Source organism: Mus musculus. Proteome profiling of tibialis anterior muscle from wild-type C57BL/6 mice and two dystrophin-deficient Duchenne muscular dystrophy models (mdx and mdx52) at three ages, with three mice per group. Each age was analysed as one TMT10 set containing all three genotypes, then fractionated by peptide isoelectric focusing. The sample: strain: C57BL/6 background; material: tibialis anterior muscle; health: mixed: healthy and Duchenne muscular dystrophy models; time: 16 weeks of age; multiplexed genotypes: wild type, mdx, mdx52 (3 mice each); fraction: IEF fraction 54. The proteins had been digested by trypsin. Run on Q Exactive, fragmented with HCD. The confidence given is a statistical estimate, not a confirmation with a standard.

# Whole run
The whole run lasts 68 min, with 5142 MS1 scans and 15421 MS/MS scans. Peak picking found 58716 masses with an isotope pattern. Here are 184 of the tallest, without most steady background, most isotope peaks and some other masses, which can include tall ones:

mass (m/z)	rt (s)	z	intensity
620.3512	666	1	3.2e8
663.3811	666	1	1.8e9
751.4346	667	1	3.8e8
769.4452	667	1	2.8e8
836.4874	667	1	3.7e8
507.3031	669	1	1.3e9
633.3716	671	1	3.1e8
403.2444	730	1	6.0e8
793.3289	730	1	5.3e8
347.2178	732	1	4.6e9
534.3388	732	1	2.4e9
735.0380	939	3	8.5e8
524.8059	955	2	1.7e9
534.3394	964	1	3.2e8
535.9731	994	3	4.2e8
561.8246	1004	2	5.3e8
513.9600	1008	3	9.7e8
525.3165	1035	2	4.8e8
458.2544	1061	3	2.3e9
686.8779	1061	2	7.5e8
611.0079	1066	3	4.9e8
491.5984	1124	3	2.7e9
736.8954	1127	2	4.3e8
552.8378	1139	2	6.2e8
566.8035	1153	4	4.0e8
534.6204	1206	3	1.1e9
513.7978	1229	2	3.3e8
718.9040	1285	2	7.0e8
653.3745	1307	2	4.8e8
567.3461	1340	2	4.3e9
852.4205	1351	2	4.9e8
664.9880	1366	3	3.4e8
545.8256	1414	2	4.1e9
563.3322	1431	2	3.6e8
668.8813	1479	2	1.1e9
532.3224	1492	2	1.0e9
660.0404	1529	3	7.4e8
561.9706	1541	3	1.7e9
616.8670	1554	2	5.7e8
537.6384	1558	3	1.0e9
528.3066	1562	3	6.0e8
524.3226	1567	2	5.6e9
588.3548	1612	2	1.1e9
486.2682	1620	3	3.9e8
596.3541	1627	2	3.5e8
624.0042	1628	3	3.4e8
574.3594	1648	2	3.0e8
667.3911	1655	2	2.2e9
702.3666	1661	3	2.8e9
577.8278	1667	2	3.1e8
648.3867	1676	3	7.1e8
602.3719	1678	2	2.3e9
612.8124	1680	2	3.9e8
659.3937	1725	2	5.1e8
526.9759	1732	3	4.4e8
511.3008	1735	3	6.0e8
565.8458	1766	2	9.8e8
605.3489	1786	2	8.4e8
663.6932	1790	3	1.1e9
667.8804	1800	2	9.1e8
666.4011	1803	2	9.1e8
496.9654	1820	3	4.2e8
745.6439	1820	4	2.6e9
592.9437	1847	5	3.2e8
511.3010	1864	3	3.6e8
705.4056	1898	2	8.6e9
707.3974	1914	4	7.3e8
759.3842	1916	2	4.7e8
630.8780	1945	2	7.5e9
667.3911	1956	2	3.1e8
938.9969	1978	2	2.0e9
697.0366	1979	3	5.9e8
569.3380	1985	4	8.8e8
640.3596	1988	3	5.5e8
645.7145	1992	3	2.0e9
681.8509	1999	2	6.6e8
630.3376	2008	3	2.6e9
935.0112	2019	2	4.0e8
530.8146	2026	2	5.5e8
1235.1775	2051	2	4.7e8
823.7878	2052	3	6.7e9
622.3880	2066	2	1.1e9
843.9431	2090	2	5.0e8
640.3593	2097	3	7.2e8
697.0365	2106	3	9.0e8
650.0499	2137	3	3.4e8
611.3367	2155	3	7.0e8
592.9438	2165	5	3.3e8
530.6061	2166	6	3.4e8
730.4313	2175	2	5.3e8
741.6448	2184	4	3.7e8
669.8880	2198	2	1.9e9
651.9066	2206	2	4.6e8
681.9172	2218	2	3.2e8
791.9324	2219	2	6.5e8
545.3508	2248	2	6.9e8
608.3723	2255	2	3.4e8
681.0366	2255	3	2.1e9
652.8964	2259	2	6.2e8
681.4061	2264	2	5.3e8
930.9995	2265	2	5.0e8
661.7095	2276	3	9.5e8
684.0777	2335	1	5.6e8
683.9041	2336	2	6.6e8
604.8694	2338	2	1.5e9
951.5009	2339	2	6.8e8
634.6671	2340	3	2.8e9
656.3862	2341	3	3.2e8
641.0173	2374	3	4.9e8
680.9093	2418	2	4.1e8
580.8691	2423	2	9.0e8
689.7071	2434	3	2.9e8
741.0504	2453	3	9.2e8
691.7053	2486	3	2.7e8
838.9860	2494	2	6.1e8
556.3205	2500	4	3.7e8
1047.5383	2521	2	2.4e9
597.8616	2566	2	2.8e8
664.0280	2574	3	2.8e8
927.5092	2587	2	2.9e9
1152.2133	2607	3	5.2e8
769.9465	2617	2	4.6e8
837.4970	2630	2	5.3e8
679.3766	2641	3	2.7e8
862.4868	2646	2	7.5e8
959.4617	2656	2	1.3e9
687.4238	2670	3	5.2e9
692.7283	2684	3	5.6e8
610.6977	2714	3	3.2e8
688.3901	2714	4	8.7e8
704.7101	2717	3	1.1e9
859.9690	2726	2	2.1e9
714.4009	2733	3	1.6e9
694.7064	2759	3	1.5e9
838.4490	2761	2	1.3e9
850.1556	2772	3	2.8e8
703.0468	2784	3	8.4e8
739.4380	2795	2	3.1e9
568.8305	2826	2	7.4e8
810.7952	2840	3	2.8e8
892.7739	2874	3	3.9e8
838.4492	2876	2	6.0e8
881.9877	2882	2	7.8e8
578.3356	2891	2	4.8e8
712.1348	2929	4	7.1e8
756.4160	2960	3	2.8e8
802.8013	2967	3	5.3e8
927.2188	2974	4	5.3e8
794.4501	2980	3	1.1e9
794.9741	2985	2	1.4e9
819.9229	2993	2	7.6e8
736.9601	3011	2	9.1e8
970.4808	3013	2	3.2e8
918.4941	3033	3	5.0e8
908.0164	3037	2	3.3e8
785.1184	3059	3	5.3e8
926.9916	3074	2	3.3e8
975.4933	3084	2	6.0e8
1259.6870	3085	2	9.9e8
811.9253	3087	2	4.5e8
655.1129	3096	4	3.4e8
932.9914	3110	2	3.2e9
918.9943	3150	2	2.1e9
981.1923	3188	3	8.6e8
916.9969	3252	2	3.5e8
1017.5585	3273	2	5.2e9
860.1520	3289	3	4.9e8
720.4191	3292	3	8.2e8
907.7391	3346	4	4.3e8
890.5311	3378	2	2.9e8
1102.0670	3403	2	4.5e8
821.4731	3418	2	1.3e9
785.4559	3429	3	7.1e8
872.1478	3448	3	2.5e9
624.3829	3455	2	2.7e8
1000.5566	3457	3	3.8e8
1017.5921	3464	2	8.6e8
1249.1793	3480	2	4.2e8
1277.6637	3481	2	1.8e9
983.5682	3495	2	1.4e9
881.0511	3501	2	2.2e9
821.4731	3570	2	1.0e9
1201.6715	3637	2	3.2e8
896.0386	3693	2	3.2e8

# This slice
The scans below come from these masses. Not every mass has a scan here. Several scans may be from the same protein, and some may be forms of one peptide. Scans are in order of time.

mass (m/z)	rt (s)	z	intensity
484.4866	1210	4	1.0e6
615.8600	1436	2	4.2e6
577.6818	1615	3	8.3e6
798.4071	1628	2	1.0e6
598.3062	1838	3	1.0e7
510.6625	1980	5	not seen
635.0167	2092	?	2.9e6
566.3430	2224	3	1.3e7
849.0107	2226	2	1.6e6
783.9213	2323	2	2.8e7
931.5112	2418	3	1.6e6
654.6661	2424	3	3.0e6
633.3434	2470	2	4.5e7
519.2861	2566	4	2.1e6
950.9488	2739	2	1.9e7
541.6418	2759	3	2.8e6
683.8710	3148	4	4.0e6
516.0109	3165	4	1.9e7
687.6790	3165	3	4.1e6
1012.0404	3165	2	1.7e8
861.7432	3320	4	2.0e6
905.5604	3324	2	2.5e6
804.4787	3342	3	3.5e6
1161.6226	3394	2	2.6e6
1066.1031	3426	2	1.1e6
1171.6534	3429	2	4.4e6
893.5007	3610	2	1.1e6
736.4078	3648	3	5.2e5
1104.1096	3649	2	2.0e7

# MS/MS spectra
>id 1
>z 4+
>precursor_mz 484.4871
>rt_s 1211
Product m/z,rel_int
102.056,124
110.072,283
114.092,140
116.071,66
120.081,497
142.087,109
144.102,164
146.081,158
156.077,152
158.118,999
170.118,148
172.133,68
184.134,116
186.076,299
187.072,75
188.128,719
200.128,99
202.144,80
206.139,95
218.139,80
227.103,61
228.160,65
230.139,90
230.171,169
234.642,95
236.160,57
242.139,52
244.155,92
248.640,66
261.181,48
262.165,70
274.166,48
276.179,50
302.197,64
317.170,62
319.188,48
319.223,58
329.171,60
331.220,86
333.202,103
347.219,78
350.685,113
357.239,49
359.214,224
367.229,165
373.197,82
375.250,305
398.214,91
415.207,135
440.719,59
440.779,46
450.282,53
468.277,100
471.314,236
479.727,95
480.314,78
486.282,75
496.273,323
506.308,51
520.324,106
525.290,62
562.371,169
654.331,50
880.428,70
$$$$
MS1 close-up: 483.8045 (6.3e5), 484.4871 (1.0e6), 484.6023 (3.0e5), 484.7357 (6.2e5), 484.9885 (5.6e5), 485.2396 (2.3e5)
Sequence: (+229.16)-EHFGEEPPEENRVH (0.99)
Annotation: 102.056: imm. E | 110.072: imm. H | 120.081: imm. F | 156.077: y1+ | 230.171: cleaved tag | 248.640: b2++ | 331.220: a1+ | 350.685: b4++ | 359.214: b1+ | 415.207: b5++ | 440.719: y7++ | 468.277: a2+ | 479.727: b6++ | 496.273: b2+ | 525.290: y4+ | 654.331: y5+ | 880.428: y7+

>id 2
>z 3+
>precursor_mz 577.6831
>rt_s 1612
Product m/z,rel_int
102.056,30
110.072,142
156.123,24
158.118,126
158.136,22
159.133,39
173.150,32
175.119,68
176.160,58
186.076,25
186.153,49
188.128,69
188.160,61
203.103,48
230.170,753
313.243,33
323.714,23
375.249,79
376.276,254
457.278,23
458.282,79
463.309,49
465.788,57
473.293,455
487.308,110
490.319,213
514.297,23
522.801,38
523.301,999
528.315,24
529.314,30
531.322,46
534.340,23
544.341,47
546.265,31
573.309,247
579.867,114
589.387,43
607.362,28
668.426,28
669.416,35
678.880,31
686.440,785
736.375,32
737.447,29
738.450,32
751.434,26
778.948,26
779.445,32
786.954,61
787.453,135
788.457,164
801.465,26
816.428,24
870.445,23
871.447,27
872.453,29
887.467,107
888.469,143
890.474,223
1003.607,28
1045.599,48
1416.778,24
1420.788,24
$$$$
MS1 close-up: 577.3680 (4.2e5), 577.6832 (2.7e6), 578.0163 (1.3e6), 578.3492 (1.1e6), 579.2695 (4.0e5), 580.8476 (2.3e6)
Sequence: (+229.16)-K(+100.02)DK(+229.16)DPVNK(+229.16) (0.90)
Annotation: 230.170: cleaved tag | 376.276: y1+ | 457.278: b3-NH3++ | 458.282: b1+ | 465.788: b3++ | 473.293: y2-NH3+ | 490.319: y2+ | 514.297: b4-H2O++ | 523.301: b4++ | 573.309: b2+ | 579.867: y6++ | 589.387: y3+ | 668.426: y4-H2O+ | 669.416: y4-NH3+ | 686.440: y4+ | 801.465: y5+ | 1045.599: b4+

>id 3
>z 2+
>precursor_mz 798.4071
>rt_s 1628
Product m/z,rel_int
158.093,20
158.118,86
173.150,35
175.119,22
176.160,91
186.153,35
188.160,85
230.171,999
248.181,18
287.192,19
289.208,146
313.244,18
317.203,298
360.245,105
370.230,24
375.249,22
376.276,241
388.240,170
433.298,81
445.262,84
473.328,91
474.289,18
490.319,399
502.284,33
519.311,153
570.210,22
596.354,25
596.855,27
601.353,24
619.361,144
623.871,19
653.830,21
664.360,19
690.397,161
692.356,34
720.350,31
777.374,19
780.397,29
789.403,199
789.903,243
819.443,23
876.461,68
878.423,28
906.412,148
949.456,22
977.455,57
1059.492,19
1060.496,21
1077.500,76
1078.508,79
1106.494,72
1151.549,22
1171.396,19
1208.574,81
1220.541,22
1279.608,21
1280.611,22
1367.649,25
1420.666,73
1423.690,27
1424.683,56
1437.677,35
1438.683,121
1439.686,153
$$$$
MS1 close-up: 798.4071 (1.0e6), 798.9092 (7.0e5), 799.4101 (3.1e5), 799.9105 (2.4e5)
Sequence: (+229.16)-SAGGW(+31.99)GEAEGGK(+229.16) (0.90)
Annotation: 230.171: cleaved tag | 289.208: a1+ | 317.203: b1+ | 360.245: a2+ | 370.230: b2-H2O+ | 376.276: y1+ | 388.240: b2+ | 433.298: y2+ | 445.262: b3+ | 474.289: a4+ | 490.319: y3+ | 502.284: b4+ | 601.353: y4-H2O+ | 619.361: y4+ | 690.397: y5+ | 692.356: a5+ | 720.350: b5+ | 777.374: b6+ | 789.403: parent-H2O++ | 789.903: parent-H2O++ 13C | 819.443: y6+ | 876.461: y7+ | 878.423: a7+ | 906.412: b7+ | 949.456: a8+ | 977.455: b8+ | 1077.500: y8-NH3+ | 1078.508: a9+ | 1106.494: b9+ | 1151.549: y9+ | 1208.574: y10+ | 1220.541: b11+ | 1279.608: y11+ | 1280.611: y11+ 13C

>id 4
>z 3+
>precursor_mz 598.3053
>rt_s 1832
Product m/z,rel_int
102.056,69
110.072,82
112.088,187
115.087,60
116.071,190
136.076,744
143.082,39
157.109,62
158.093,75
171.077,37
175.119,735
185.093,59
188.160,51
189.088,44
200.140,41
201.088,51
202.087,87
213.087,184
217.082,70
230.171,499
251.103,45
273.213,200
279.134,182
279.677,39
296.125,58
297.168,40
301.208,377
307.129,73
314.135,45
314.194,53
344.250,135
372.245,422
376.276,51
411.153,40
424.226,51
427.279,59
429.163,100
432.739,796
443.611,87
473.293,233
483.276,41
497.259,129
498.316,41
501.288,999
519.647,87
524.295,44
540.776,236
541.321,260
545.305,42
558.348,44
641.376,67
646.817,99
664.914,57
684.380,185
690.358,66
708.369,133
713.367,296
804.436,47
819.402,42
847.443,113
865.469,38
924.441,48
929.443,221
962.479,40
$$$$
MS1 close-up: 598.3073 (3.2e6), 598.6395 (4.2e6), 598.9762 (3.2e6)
Sequence: (+229.16)-AAEPDTDYE(+14.02)NLRR (0.90)
Annotation: 102.056: imm. E | 112.088: imm. R-NH3 | 136.076: imm. Y | 157.109: y1-H2O+ | 158.093: y1-NH3+ | 175.119: y1+ | 185.093: internal-PD-CO | 189.088: internal-DT-CO | 201.088: internal-AE | 213.087: internal-PD | 217.082: internal-DT | 230.171: cleaved tag | 273.213: a1+ | 279.134: internal-YE(+14.02)-CO | 279.677: y4++ | 296.125: internal-PDT-H2O | 301.208: b1+ | 307.129: internal-YE(+14.02) | 314.135: internal-PDT | 314.194: y2-NH3+ | 344.250: a2+ | 372.245: b2+ | 424.226: y6-NH3++ | 427.279: y3-NH3+ | 429.163: internal-PDTD | 432.739: y6++ | 473.293: a3+ | 483.276: b3-H2O+ | 501.288: b3+ | 540.776: y8++ | 541.321: y4-NH3+ | 558.348: y4+ | 646.817: y10++ | 684.380: y5-NH3+ | 713.367: b5+ | 847.443: y6-NH3+ | 929.443: b7+ | 962.479: y7-NH3+

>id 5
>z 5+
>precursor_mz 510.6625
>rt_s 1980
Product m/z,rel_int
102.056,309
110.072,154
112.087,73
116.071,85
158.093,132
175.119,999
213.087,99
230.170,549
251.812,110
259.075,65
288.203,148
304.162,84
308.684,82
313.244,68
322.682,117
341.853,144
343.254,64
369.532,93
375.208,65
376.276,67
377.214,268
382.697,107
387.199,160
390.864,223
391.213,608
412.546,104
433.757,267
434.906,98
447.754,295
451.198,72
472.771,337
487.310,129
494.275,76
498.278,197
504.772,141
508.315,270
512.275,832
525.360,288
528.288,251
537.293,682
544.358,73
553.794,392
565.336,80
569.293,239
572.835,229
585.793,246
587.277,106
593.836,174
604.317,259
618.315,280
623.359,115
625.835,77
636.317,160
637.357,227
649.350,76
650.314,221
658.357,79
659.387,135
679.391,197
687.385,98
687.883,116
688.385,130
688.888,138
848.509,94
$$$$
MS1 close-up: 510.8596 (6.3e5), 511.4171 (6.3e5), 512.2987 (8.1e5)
Sequence: (+229.16)-EREHLEM(+15.99)ELEK(+229.16)AEM(+15.99)ER (0.99)
Annotation: 102.056: imm. E | 110.072: imm. H | 112.087: imm. R-NH3 | 158.093: y1-NH3+ | 175.119: y1+ | 230.170: cleaved tag | 304.162: y2+ | 322.682: b3++ | 341.853: b6+++ | 382.697: b4-NH3++ | 387.199: y3-CH4SO+ | 390.864: b7+++ | 391.213: b4++ | 447.754: b5++ | 451.198: y3+ | 472.771: y6-CH4SO++ | 504.772: y6++ | 512.275: b6++ | 537.293: y7-CH4SO++ | 569.293: y7++ | 585.793: b7++ | 587.277: y5-CH4SO+ | 593.836: y8-CH4SO++ | 625.835: y8++ | 650.314: b8++ | 687.385: internal-EK(+229.16)AE

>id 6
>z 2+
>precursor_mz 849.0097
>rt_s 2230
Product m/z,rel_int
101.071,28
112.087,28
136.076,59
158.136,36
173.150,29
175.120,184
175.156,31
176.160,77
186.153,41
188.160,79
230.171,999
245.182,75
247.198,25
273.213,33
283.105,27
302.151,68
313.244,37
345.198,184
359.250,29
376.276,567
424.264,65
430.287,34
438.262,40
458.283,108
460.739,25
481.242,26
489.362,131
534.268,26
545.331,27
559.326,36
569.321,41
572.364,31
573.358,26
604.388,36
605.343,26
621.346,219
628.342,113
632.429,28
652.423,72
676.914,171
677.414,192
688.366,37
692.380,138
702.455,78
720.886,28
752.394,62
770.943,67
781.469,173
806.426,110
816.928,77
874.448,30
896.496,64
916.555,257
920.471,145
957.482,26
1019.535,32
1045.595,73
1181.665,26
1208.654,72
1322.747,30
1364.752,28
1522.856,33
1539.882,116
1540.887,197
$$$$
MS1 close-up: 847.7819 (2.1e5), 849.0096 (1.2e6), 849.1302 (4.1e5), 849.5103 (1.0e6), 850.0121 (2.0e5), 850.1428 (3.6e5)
Sequence: (+229.16)-DK(+229.16)VDEYIK(+229.16) (0.99)
Annotation: 136.076: imm. Y | 230.171: cleaved tag | 345.198: b1+ | 359.250: y1-NH3+ | 376.276: y1+ | 489.362: y2+ | 572.364: internal-K(+229.16)VD | 652.423: y3+ | 676.914: y7++ | 677.414: y7++ 13C | 702.455: b2+ | 781.469: y4+ | 896.496: y5+ | 916.555: b4+ | 1045.595: b5+ | 1208.654: b6+

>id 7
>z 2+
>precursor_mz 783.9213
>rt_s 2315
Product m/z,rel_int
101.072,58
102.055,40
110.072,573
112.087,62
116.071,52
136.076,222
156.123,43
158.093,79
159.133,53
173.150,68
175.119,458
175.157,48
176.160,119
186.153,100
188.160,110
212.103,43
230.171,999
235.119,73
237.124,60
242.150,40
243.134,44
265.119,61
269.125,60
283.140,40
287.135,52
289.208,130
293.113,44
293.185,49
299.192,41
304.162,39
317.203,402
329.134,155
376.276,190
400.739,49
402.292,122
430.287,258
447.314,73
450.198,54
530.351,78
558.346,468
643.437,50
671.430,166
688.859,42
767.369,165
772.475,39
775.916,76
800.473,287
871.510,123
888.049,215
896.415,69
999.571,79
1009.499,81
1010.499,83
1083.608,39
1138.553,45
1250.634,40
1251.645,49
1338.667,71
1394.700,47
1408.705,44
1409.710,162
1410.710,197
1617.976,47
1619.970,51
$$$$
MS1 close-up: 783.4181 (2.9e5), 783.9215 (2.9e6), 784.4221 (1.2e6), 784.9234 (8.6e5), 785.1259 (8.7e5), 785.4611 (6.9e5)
Sequence: (+229.16)-SLQLEAQTYER (0.99)
Annotation: 101.072: imm. Q | 102.055: imm. E | 112.087: imm. R-NH3 | 136.076: imm. Y | 158.093: y1-NH3+ | 175.119: y1+ | 230.171: cleaved tag | 237.124: internal-TY-CO | 242.150: internal-LQ | 243.134: internal-LE | 265.119: internal-TY | 287.135: y2-NH3+ | 289.208: a1+ | 293.113: internal-YE | 304.162: y2+ | 317.203: b1+ | 402.292: a2+ | 430.287: b2+ | 450.198: y3-NH3+ | 530.351: a3+ | 558.346: b3+ | 643.437: a4+ | 671.430: b4+ | 767.369: y6+ | 772.475: a5+ | 800.473: b5+ | 871.510: b6+ | 896.415: y7+ | 999.571: b7+ | 1009.499: y8+ | 1010.499: y8+ 13C | 1250.634: y10+ | 1251.645: y10+ 13C

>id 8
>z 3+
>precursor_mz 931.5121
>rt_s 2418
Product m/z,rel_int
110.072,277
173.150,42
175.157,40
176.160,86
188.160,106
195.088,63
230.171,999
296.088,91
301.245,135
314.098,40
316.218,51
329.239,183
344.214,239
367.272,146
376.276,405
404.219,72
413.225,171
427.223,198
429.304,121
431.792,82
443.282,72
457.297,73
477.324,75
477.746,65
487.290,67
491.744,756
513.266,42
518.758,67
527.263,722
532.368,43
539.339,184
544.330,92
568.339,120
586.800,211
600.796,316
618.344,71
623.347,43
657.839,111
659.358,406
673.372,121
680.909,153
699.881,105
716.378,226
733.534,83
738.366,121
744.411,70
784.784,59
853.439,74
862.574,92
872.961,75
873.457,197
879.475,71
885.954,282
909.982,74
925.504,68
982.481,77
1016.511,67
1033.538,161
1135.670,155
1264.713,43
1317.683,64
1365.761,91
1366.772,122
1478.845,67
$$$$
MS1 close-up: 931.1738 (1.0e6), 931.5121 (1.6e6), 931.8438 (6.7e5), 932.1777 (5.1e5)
Sequence: (+229.16)-VGGTDGHEAFLLTEGSEEK(+229.16)K(+229.16) via the M+1 peak (0.99)
Annotation: 110.072: imm. H | 195.088: internal-GH | 230.171: cleaved tag | 301.245: a1+ | 329.239: b1+ | 367.272: y2++ | 376.276: y1+ | 427.223: b7++ | 431.792: y3++ | 443.282: b3+ | 491.744: b8++ | 527.263: b9++ | 544.330: b4+ | 568.339: y6++ | 600.796: b10++ | 659.358: b5+ | 716.378: b6+ | 733.534: y2+ | 853.439: b7+ | 862.574: y3+ | 925.504: parent-NH3+++ | 982.481: b8+ | 1135.670: y6+ | 1264.713: y7+ | 1365.761: y8+ | 1366.772: y8+ 13C | 1478.845: y9+

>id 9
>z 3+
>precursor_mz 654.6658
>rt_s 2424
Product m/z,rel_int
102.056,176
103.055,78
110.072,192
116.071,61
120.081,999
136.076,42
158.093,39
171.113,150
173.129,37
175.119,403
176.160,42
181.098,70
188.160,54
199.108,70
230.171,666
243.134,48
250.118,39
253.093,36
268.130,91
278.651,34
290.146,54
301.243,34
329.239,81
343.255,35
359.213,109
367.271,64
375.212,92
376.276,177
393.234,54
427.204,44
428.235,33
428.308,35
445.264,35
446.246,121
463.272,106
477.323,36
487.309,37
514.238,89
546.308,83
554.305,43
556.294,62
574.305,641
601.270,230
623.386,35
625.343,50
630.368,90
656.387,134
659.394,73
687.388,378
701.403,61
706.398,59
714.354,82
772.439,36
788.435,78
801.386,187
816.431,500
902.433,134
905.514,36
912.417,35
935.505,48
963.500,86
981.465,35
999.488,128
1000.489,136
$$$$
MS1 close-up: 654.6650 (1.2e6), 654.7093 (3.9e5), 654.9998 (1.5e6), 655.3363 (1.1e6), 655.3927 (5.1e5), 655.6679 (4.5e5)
Sequence: (+229.16)-ESQLEFPTSLSSHDR (0.99)
Annotation: 102.056: imm. E | 110.072: imm. H | 120.081: imm. F | 158.093: y1-NH3+ | 171.113: internal-PT-CO | 175.119: y1+ | 181.098: internal-PT-H2O | 199.108: internal-PT | 230.171: cleaved tag | 243.134: internal-LE | 253.093: internal-HD | 290.146: y2+ | 359.213: b1+ | 427.204: y3+ | 428.235: b2-H2O+ | 446.246: b2+ | 514.238: y4+ | 546.308: a3+ | 556.294: b3-H2O+ | 574.305: b3+ | 601.270: y5+ | 659.394: a4+ | 687.388: b4+ | 714.354: y6+ | 788.435: a5+ | 801.386: y7+ | 816.431: b5+ | 902.433: y8+ | 935.505: a6+ | 963.500: b6+ | 999.488: y9+ | 1000.489: y9+ 13C

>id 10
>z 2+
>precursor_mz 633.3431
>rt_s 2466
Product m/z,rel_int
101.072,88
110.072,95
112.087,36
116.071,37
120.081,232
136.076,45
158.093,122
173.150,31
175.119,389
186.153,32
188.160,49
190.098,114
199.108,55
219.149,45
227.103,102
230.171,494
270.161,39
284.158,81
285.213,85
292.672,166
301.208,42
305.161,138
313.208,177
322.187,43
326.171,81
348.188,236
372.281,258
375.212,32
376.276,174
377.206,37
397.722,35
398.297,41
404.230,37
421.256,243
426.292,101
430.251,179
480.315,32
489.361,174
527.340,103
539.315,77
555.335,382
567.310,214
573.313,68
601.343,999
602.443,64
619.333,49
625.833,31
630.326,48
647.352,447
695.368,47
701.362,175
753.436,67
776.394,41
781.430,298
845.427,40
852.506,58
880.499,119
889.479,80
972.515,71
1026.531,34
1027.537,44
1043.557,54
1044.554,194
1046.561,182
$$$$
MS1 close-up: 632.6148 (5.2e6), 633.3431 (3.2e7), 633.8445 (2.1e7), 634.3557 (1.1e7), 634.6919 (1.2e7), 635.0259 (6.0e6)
Sequence: (+229.16)-M(+15.99)IEPEVFR (0.99)
Annotation: 112.087: imm. R-NH3 | 120.081: imm. F | 158.093: y1-NH3+ | 175.119: y1+ | 230.171: cleaved tag | 305.161: y2-NH3+ | 322.187: y2+ | 326.171: internal-PEV | 377.206: b1+ | 404.230: y3-NH3+ | 421.256: y3+ | 426.292: b2-CH4SO+ | 555.335: b3-CH4SO+ | 601.343: parent-CH4SO++ | 619.333: b3+ | 630.326: y5-NH3+ | 647.352: y5+ | 776.394: y6+ | 781.430: b5-CH4SO+ | 845.427: b5+ | 880.499: b6-CH4SO+ | 889.479: y7+

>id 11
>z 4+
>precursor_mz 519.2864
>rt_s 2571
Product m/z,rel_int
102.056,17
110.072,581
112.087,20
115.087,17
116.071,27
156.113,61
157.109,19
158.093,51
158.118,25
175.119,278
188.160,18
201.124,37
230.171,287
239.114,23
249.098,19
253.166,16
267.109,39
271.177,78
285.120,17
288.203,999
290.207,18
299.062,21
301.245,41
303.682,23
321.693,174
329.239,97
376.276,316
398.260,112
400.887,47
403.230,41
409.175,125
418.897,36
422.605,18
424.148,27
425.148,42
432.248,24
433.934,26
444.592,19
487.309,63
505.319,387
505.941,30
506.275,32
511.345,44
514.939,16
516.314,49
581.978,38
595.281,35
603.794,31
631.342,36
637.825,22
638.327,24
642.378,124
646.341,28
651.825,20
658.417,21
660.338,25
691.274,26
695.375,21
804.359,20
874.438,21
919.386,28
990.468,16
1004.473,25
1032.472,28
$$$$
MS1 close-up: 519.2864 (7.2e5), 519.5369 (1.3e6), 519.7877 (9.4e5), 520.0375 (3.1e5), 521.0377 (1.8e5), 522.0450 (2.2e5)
Sequence: SLQLEAQTYERIHEK(+229.16) (0.25)
Annotation: 102.056: imm. E | 110.072: imm. H | 112.087: imm. R-NH3 | 201.124: b2+ | 230.171: cleaved tag | 253.166: y2++ | 321.693: y3++ | 376.276: y1+ | 487.309: y2-H2O+ | 505.319: y2+ | 642.378: y3+ | 651.825: b11-NH3++ | 660.338: b11++

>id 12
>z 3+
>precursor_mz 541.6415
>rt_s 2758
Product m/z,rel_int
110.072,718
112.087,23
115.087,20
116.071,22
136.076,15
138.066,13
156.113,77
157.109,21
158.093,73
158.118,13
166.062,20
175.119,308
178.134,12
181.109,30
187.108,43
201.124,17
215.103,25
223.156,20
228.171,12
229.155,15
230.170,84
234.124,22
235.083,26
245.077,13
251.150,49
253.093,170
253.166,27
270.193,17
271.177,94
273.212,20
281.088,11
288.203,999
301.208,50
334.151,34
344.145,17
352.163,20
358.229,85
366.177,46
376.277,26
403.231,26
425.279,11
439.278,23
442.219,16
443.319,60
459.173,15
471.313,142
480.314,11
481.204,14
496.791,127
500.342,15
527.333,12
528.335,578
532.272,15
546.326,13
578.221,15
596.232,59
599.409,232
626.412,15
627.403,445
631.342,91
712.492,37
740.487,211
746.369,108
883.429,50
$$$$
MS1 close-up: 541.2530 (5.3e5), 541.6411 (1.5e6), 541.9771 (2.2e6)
Sequence: (+229.16)-AGLGVLHDVEDIR (0.99)
Annotation: 110.072: imm. H | 112.087: imm. R-NH3 | 157.109: y1-H2O+ | 158.093: y1-NH3+ | 175.119: y1+ | 187.108: internal-DV-CO | 215.103: internal-DV | 223.156: internal-LH-CO | 230.170: cleaved tag | 245.077: internal-ED | 251.150: internal-LH | 253.093: internal-HD | 270.193: y2-H2O+ | 271.177: y2-NH3+ | 273.212: a1+ | 288.203: y2+ | 301.208: b1+ | 344.145: internal-DVE | 352.163: internal-HDV | 358.229: b2+ | 366.177: internal-LHD | 403.231: y3+ | 439.278: b7++ | 442.219: y7++ | 443.319: a3+ | 459.173: internal-DVED | 471.313: b3+ | 481.204: internal-HDVE | 496.791: b8++ | 500.342: a4+ | 528.335: b4+ | 532.272: y4+ | 546.326: b9++ | 599.409: a5+ | 627.403: b5+ | 631.342: y5+ | 712.492: a6+ | 740.487: b6+ | 746.369: y6+ | 883.429: y7+

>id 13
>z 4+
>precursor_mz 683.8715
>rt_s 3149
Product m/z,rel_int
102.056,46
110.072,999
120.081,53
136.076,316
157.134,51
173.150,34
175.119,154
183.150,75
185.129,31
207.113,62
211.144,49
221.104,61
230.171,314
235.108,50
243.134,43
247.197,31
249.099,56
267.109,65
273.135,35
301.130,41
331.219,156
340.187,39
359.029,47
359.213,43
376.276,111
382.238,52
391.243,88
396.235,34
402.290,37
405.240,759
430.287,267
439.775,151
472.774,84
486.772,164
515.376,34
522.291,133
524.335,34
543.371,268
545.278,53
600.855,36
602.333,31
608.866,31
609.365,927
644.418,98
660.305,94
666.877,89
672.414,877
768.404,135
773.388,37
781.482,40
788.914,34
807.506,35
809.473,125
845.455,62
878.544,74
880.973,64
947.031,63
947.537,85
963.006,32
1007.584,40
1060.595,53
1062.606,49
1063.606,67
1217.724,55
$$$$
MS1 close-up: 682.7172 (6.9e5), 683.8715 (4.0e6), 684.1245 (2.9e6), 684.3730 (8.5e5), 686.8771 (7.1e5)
Sequence: (+229.16)-TVLEHYALEDDPLEAFK(+229.16)QR (0.99)
Annotation: 102.056: imm. E | 110.072: imm. H | 120.081: imm. F | 136.076: imm. Y | 157.134: internal-AL-CO | 175.119: y1+ | 183.150: internal-PL-CO | 185.129: internal-AL | 207.113: internal-YA-CO | 211.144: internal-PL | 230.171: cleaved tag | 235.108: internal-YA | 243.134: internal-LE | 249.099: internal-EH-H2O | 267.109: internal-EH | 273.135: internal-HY-CO | 301.130: internal-HY | 331.219: b1+ | 340.187: internal-PLE | 396.235: b5-H2O++ | 402.290: a2+ | 405.240: b5++ | 430.287: b2+ | 439.775: y5++ | 486.772: b6++ | 515.376: a3+ | 522.291: b7++ | 543.371: b3+ | 600.855: y8-NH3++ | 609.365: y8++ | 644.418: a4+ | 666.877: y9++ | 672.414: b4+ | 768.404: y17+++ | 781.482: a5+ | 788.914: y11++ | 807.506: y4+ | 809.473: b5+ | 845.455: y12++ | 878.544: y5+ | 880.973: y13++ | 1007.584: y6+ | 1217.724: y8+

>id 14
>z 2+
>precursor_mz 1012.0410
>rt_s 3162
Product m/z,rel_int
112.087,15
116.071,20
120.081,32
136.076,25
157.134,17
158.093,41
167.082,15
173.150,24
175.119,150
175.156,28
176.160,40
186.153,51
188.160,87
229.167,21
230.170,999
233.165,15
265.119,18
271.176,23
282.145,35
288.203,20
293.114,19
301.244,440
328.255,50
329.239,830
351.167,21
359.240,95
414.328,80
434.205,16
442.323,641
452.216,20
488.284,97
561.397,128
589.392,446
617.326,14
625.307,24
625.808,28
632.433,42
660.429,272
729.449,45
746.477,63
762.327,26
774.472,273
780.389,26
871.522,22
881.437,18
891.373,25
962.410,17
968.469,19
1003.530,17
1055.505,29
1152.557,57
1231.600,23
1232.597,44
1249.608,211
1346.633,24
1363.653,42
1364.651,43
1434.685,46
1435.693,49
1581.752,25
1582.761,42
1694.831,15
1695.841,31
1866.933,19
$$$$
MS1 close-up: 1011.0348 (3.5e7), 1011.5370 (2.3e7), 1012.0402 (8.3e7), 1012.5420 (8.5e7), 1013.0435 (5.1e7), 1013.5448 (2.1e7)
Sequence: (+229.16)-VLFANPPSSTYEEALR (0.99)
Annotation: 112.087: imm. R-NH3 | 120.081: imm. F | 136.076: imm. Y | 158.093: y1-NH3+ | 175.119: y1+ | 230.170: cleaved tag | 265.119: internal-TY | 271.176: y2-NH3+ | 282.145: internal-PPS | 288.203: y2+ | 293.114: internal-YE | 301.244: a1+ | 329.239: b1+ | 359.240: y3+ | 414.328: a2+ | 442.323: b2+ | 488.284: y4+ | 561.397: a3+ | 589.392: b3+ | 617.326: y5+ | 625.307: y11++ | 625.808: y11++ 13C | 632.433: a4+ | 660.429: b4+ | 746.477: a5+ | 774.472: b5+ | 780.389: y6+ | 871.522: b6+ | 881.437: y7+ | 968.469: y8+ | 1003.530: parent-NH3++ | 1055.505: y9+ | 1152.557: y10+ | 1231.600: y11-H2O+ | 1249.608: y11+ | 1346.633: y12-NH3+ | 1363.653: y12+ | 1364.651: y12+ 13C | 1434.685: y13+ | 1435.693: y13+ 13C | 1581.752: y14+ | 1582.761: y14+ 13C | 1694.831: y15+

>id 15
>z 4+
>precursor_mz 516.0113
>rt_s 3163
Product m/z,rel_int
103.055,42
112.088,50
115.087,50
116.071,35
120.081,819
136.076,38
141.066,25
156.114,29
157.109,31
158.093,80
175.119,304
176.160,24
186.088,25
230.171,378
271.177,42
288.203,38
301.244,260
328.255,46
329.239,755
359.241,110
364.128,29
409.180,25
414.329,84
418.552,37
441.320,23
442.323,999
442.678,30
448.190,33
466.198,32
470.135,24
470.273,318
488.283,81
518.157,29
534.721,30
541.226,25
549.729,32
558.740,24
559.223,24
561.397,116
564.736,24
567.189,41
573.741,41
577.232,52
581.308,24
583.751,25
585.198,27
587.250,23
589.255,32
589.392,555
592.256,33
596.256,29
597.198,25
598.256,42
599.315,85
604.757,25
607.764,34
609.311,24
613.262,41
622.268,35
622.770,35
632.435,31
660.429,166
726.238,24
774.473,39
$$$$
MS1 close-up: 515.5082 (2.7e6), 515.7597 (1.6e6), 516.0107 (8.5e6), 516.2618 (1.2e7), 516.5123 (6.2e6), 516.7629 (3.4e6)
Compared with scan 14, the neutral mass is about 37.95 Da heavier. Shared peaks include that scan's b2+, b3+, b4+, b5+, y1+, y2+, y3+ and y4+.
Sequence: (+229.16)-VLFANPPSSTYEEALR with a calcium ion in place of two protons (+37.947 Da); the site is not settled (0.90)
Annotation: 112.088: imm. R-NH3 | 120.081: imm. F | 136.076: imm. Y | 157.109: y1-H2O+ | 158.093: y1-NH3+ | 175.119: y1+ | 186.088: internal-AN | 230.171: cleaved tag | 271.177: y2-NH3+ | 288.203: y2+ | 301.244: a1+ | 329.239: b1+ | 359.241: y3+ | 414.329: a2+ | 442.323: b2+ | 470.273: y4-H2O+ | 488.283: y4+ | 561.397: a3+ | 589.392: b3+ | 632.435: a4+ | 660.429: b4+ | 774.473: b5+

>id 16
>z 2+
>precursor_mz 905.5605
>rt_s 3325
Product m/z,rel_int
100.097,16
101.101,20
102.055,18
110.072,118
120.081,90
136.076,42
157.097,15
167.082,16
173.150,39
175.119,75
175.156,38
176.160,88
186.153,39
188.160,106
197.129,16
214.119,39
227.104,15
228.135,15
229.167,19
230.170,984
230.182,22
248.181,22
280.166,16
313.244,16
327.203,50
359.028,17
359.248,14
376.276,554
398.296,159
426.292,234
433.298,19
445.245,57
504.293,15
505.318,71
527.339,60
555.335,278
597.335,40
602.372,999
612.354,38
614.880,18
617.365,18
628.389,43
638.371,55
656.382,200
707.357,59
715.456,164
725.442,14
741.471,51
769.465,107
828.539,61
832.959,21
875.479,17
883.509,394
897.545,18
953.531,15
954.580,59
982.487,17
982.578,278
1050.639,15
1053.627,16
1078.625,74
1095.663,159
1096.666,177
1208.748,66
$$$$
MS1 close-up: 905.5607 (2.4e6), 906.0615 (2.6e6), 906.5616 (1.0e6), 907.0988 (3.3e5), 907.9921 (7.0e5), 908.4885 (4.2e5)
Sequence: (+229.16)-PVETLNVIIPEK(+229.16) (0.99)
Annotation: 102.055: imm. E | 214.119: internal-NV | 227.104: internal-PE | 228.135: internal-LN | 230.170: cleaved tag | 327.203: internal-LNV | 359.248: y1-NH3+ | 376.276: y1+ | 398.296: a2+ | 426.292: b2+ | 505.318: y2+ | 527.339: a3+ | 555.335: b3+ | 602.372: y3+ | 628.389: y9++ | 638.371: b4-H2O+ | 656.382: b4+ | 715.456: y4+ | 741.471: a5+ | 769.465: b5+ | 828.539: y5+ | 883.509: b6+ | 954.580: a7+ | 982.578: b7+ | 1095.663: b8+ | 1096.666: b8+ 13C | 1208.748: b9+

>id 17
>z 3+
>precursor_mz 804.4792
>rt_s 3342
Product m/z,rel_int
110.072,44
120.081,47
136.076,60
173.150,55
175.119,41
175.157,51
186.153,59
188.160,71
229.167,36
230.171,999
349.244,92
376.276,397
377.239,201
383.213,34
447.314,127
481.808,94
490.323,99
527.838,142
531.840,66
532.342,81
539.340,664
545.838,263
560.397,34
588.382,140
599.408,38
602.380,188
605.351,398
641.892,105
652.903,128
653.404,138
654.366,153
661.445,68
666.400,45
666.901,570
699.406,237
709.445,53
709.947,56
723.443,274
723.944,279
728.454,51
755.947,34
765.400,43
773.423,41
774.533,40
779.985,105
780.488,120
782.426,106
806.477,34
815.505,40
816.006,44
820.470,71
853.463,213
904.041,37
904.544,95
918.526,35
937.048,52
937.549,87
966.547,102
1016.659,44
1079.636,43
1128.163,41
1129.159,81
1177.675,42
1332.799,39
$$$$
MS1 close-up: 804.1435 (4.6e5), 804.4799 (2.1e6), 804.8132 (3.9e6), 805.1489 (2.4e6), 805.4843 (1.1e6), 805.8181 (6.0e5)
Sequence: (+229.16)-FIDK(+229.16)QLELLAQDYK(+229.16) (0.99)
Annotation: 120.081: imm. F | 136.076: imm. Y | 230.171: cleaved tag | 349.244: a1+ | 376.276: y1+ | 377.239: b1+ | 481.808: b4++ | 490.323: b2+ | 539.340: y2+ | 545.838: b5++ | 599.408: internal-K(+229.16)QL | 602.380: b6++ | 605.351: b3+ | 654.366: y3+ | 666.901: b7++ | 723.443: b8++ | 723.944: b8++ 13C | 728.454: internal-K(+229.16)QLE | 765.400: y4-NH3+ | 779.985: b9++ | 780.488: b9++ 13C | 782.426: y4+ | 815.505: b10++ | 816.006: b10++ 13C | 853.463: y5+ | 904.041: y11++ | 937.048: b12++ | 937.549: b12++ 13C | 966.547: y6+ | 1079.636: y7+ | 1332.799: b7+

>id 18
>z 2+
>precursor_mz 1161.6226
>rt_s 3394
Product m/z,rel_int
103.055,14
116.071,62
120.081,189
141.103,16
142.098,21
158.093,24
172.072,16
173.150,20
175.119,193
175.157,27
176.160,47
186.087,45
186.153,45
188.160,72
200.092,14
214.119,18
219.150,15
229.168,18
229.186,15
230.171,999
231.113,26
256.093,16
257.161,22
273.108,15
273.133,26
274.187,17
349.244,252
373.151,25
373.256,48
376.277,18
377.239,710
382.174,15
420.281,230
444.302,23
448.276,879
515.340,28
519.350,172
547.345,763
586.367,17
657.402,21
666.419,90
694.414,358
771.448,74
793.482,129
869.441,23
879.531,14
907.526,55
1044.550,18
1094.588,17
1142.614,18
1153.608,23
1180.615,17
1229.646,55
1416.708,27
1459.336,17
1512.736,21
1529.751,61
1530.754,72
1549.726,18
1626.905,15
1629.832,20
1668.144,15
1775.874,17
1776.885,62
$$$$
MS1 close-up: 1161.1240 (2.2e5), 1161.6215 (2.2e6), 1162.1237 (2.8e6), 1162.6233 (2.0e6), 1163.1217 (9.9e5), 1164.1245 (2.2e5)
Sequence: (+229.16)-FAVFVNGESVE(+14.02)ENANVVVR (0.45); (+229.16)-FAVFVNGESVEE(+14.02)NANVVVR (0.45)
The doubt is over which residue is modified.
Annotation for the leading candidate: 120.081: imm. F | 158.093: y1-NH3+ | 172.072: internal-NG | 175.119: y1+ | 186.087: internal-NA | 214.119: internal-VN | 230.171: cleaved tag | 257.161: y2-NH3+ | 273.108: internal-E(+14.02)E | 274.187: y2+ | 349.244: a1+ | 373.256: y3+ | 377.239: b1+ | 420.281: a2+ | 448.276: b2+ | 519.350: a3+ | 547.345: b3+ | 586.367: y5+ | 657.402: y6+ | 666.419: a4+ | 694.414: b4+ | 771.448: y7+ | 793.482: b5+ | 879.531: a6+ | 907.526: b6+ | 1142.614: y10+ | 1180.615: b9+ | 1229.646: y11+ | 1512.736: y14-NH3+ | 1529.751: y14+ | 1530.754: y14+ 13C

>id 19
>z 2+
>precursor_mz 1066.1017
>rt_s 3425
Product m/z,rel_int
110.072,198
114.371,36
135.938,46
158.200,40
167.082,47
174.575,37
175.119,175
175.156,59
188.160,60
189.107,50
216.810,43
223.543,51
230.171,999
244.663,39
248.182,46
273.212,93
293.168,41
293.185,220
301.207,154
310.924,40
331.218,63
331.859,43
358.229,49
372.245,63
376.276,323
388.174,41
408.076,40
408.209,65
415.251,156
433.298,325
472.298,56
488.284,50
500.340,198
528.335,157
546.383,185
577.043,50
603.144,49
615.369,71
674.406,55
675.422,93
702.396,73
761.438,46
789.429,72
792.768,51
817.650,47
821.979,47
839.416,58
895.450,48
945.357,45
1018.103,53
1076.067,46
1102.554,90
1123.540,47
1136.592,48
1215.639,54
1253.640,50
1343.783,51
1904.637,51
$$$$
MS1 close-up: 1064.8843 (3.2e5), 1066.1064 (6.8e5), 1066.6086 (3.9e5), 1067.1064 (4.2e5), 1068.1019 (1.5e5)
Sequence: (+229.16)-AGGLSSSPSEILQELGK(+229.16) (0.99)
Annotation: 230.171: cleaved tag | 273.212: a1+ | 301.207: b1+ | 358.229: b2+ | 376.276: y1+ | 415.251: b3+ | 433.298: y2+ | 500.340: a4+ | 528.335: b4+ | 546.383: y3+ | 615.369: b5+ | 674.406: a6+ | 675.422: y4+ | 702.396: b6+ | 761.438: a7+ | 789.429: b7+ | 1102.554: b10+ | 1215.639: b11+

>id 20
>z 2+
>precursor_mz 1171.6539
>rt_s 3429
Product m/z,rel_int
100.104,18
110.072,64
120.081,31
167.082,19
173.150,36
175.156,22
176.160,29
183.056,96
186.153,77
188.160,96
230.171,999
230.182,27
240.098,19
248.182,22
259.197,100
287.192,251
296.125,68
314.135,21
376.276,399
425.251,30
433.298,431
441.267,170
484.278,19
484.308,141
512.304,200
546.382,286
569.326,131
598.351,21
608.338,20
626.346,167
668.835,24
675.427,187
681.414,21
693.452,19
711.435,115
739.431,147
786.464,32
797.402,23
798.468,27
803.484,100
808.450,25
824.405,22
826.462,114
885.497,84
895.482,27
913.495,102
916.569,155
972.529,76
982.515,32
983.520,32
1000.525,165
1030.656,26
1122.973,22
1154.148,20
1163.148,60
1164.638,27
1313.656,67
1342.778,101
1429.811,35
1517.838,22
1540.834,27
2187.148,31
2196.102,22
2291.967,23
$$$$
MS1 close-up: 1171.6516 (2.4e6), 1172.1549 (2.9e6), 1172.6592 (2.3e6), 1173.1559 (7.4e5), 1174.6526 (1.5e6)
Compared with scan 19, this peptide measures about 211.10 Da heavier. Shared peaks include scan 19's y1+, y2+, y3+ and y4+. Shifted by that mass: scan 19's b1+ to 512.304 (b4+ here), b2+ to 569.326 (b5+ here), b3+ to 626.346 (b6+ here), b4+ to 739.431 (b7+ here), b5+ to 826.462 (b8+ here).
Sequence: (+229.16)-GPGAGGLSSSPSEILQELGK(+229.16) (0.99)
Annotation: 230.171: cleaved tag | 259.197: a1+ | 287.192: b1+ | 296.125: internal-PSE-H2O | 314.135: internal-PSE | 376.276: y1+ | 433.298: y2+ | 441.267: b3+ | 484.278: internal-EILQ | 484.308: a4+ | 512.304: b4+ | 546.382: y3+ | 569.326: b5+ | 598.351: a6+ | 608.338: b6-H2O+ | 626.346: b6+ | 675.427: y4+ | 711.435: a7+ | 739.431: b7+ | 786.464: y5-NH3+ | 798.468: a8+ | 803.484: y5+ | 808.450: b8-H2O+ | 826.462: b8+ | 885.497: a9+ | 895.482: b9-H2O+ | 913.495: b9+ | 916.569: y6+ | 972.529: a10+ | 982.515: b10-H2O+ | 983.520: b10-H2O+ 13C | 1000.525: b10+ | 1163.148: parent-NH3++ | 1313.656: b13+ | 1342.778: y10+ | 1429.811: y11+

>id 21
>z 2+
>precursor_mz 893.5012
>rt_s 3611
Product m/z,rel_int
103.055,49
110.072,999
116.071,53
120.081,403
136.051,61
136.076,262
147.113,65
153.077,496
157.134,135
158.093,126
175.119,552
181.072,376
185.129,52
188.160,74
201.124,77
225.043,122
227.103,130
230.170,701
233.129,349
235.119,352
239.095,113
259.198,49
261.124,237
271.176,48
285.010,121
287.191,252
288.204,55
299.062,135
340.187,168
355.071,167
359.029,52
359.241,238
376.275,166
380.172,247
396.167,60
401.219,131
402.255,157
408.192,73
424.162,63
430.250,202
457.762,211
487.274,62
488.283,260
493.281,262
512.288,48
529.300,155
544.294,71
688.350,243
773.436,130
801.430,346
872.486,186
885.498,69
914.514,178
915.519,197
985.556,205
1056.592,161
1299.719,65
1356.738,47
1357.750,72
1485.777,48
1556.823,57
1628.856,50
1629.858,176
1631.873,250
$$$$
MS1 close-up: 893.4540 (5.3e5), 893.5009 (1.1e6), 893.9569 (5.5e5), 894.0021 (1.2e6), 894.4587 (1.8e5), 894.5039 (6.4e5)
Sequence: (+229.16)-GE(+14.02)GGSGLLAAIEEAIR (0.90)
Annotation: 158.093: y1-NH3+ | 175.119: y1+ | 230.170: cleaved tag | 259.198: a1+ | 271.176: y2-NH3+ | 287.191: b1+ | 288.204: y2+ | 359.241: y3+ | 402.255: a2+ | 430.250: b2+ | 487.274: b3+ | 488.283: y4+ | 493.281: y9++ | 544.294: b4+ | 688.350: b6+ | 773.436: a7+ | 801.430: b7+ | 872.486: y8+ | 914.514: b8+ | 915.519: b8+ 13C | 985.556: b9+ | 1056.592: b10+ | 1299.719: y13+ | 1356.738: y14+ | 1357.750: y14+ 13C

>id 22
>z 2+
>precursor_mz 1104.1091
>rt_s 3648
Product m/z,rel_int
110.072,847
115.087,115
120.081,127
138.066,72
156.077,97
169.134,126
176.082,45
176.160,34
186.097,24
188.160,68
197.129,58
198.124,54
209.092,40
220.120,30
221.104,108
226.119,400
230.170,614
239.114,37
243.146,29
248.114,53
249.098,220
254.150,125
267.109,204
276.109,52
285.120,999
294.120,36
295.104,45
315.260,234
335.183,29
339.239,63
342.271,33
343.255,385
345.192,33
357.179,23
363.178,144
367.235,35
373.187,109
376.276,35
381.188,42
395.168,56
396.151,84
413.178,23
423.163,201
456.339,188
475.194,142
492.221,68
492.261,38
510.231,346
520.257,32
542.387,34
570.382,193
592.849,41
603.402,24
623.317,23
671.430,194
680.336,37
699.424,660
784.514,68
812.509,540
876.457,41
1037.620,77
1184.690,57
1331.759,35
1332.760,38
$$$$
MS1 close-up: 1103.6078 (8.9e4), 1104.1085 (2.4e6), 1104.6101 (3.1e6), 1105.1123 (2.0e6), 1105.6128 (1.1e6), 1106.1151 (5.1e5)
Sequence: (+229.16)-IINELPQFFPVGLPQHE (0.99)
Annotation: 110.072: imm. H | 120.081: imm. F | 169.134: internal-PV-CO | 197.129: internal-PV | 198.124: internal-PQ-CO | 226.119: internal-PQ | 230.170: cleaved tag | 254.150: internal-PVG | 267.109: y2-H2O+ | 285.120: y2+ | 315.260: a1+ | 343.255: b1+ | 357.179: internal-INE | 363.178: internal-PQH | 367.235: internal-PVGL | 373.187: internal-PQF | 395.168: y3-H2O+ | 396.151: y3-NH3+ | 413.178: y3+ | 456.339: b2+ | 492.221: y4-H2O+ | 510.231: y4+ | 520.257: internal-PQFF | 542.387: a3+ | 570.382: b3+ | 623.317: y5+ | 671.430: a4+ | 680.336: y6+ | 699.424: b4+ | 784.514: a5+ | 812.509: b5+ | 876.457: y8+ | 1037.620: b7+ | 1184.690: b8+ | 1331.759: b9+ | 1332.760: b9+ 13C

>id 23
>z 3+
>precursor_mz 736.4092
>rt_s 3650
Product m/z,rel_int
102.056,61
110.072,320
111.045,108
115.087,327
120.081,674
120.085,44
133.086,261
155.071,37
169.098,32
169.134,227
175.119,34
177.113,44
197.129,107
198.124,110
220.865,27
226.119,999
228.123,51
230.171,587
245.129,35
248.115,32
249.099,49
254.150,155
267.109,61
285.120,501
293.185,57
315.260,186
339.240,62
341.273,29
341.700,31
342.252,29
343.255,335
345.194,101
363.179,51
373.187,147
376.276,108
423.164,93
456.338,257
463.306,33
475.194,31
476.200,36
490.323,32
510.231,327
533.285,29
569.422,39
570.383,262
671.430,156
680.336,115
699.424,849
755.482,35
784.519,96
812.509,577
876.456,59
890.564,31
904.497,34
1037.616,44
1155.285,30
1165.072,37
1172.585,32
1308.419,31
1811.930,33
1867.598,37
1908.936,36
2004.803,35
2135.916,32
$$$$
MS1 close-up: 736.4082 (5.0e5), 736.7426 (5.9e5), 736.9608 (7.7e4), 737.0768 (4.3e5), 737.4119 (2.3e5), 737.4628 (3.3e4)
Same neutral mass as scan 22, at another charge and at about the same time. Shared peaks include scan 22's b3+, b4+, b5+, b7+, y2+, y4+, y6+ and y8+.
Sequence: (+229.16)-IINELPQFFPVGLPQHE (0.99)
Annotation: 102.056: imm. E | 110.072: imm. H | 120.081: imm. F | 169.134: internal-PV-CO | 197.129: internal-PV | 198.124: internal-PQ-CO | 226.119: internal-PQ | 230.171: cleaved tag | 245.129: internal-FP | 254.150: internal-PVG | 267.109: y2-H2O+ | 285.120: y2+ | 315.260: a1+ | 343.255: b1+ | 363.179: internal-PQH | 373.187: internal-PQF | 456.338: b2+ | 510.231: y4+ | 570.383: b3+ | 671.430: a4+ | 680.336: y6+ | 699.424: b4+ | 784.519: a5+ | 812.509: b5+ | 876.456: y8+ | 1037.616: b7+

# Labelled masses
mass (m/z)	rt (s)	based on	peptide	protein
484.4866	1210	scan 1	(+229.16)-EHFGEEPPEENRVH	Ryr1
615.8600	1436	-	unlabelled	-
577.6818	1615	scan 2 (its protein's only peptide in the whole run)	(+229.16)-K(+100.02)DK(+229.16)DPVNK(+229.16)	Rps25 (rests on one peptide)
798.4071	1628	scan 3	(+229.16)-SAGGW(+31.99)GEAEGGK(+229.16)	Ryr1
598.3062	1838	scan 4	(+229.16)-AAEPDTDYE(+14.02)NLRR	Ryr1
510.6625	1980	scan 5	(+229.16)-EREHLEM(+15.99)ELEK(+229.16)AEM(+15.99)ER	Ktn1
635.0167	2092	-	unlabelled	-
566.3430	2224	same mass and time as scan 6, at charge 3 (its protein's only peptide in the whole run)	(+229.16)-DK(+229.16)VDEYIK(+229.16)	Ube2f (rests on one peptide)
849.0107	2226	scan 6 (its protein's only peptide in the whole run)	(+229.16)-DK(+229.16)VDEYIK(+229.16)	Ube2f (rests on one peptide)
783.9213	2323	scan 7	(+229.16)-SLQLEAQTYER	Arih2
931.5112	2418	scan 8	(+229.16)-VGGTDGHEAFLLTEGSEEK(+229.16)K(+229.16) via the M+1 peak	Mfn2
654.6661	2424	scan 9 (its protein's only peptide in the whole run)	(+229.16)-ESQLEFPTSLSSHDR	Ighmbp2 (rests on one peptide)
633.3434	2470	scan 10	(+229.16)-M(+15.99)IEPEVFR	Ryr1
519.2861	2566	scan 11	SLQLEAQTYERIHEK(+229.16) (only a guess)	Arih2, if the peptide is right
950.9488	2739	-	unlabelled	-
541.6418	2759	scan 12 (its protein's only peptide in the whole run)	(+229.16)-AGLGVLHDVEDIR	Osgepl1 (rests on one peptide)
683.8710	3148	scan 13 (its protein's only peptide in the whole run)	(+229.16)-TVLEHYALEDDPLEAFK(+229.16)QR	Timm50 (rests on one peptide)
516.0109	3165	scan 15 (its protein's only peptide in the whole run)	(+229.16)-VLFANPPSSTYEEALR, carrying a calcium ion in place of two protons (+37.947 Da) at an undetermined site	Rmdn1 (rests on one peptide)
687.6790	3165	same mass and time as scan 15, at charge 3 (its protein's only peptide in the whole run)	(+229.16)-VLFANPPSSTYEEALR plus a calcium ion in place of two protons (+37.947 Da), site not determined	Rmdn1 (rests on one peptide)
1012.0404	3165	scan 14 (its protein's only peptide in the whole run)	(+229.16)-VLFANPPSSTYEEALR	Rmdn1 (rests on one peptide)
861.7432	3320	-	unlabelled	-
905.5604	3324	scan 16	(+229.16)-PVETLNVIIPEK(+229.16)	Ryr1
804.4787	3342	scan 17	(+229.16)-FIDK(+229.16)QLELLAQDYK(+229.16)	Mfn2
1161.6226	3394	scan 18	(+229.16)-FAVFVNGESVE(+14.02)ENANVVVR (site uncertain)	Ryr1
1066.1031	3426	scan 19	(+229.16)-AGGLSSSPSEILQELGK(+229.16)	Gls
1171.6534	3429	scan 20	(+229.16)-GPGAGGLSSSPSEILQELGK(+229.16)	Gls
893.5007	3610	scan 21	(+229.16)-GE(+14.02)GGSGLLAAIEEAIR	Ryr1
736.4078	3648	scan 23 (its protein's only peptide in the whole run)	(+229.16)-IINELPQFFPVGLPQHE	Rpa3 (rests on one peptide)
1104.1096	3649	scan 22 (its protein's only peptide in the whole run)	(+229.16)-IINELPQFFPVGLPQHE	Rpa3 (rests on one peptide)

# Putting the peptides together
- Scans 1, 3, 4, 10, 16, 18 and 21: 7 peptides of Ryanodine receptor 1 (Ryr1, E9PZQ0). These scans cover residues 1326-1350, 1867-1874, 2338-2356, 2371-2386, 2405-2418 and 2740-2751 of its 5035 residues.
- Scans 8 and 17: 2 peptides of Mitofusin-2 (Mfn2, Q80U63). These scans cover residues 136-155 and 403-416 of its 757 residues.
- Scans 19 and 20: 2 peptides of Glutaminase kidney isoform, mitochondrial (Gls, D3Z7P3). These scans cover residues 66-85 of its 674 residues.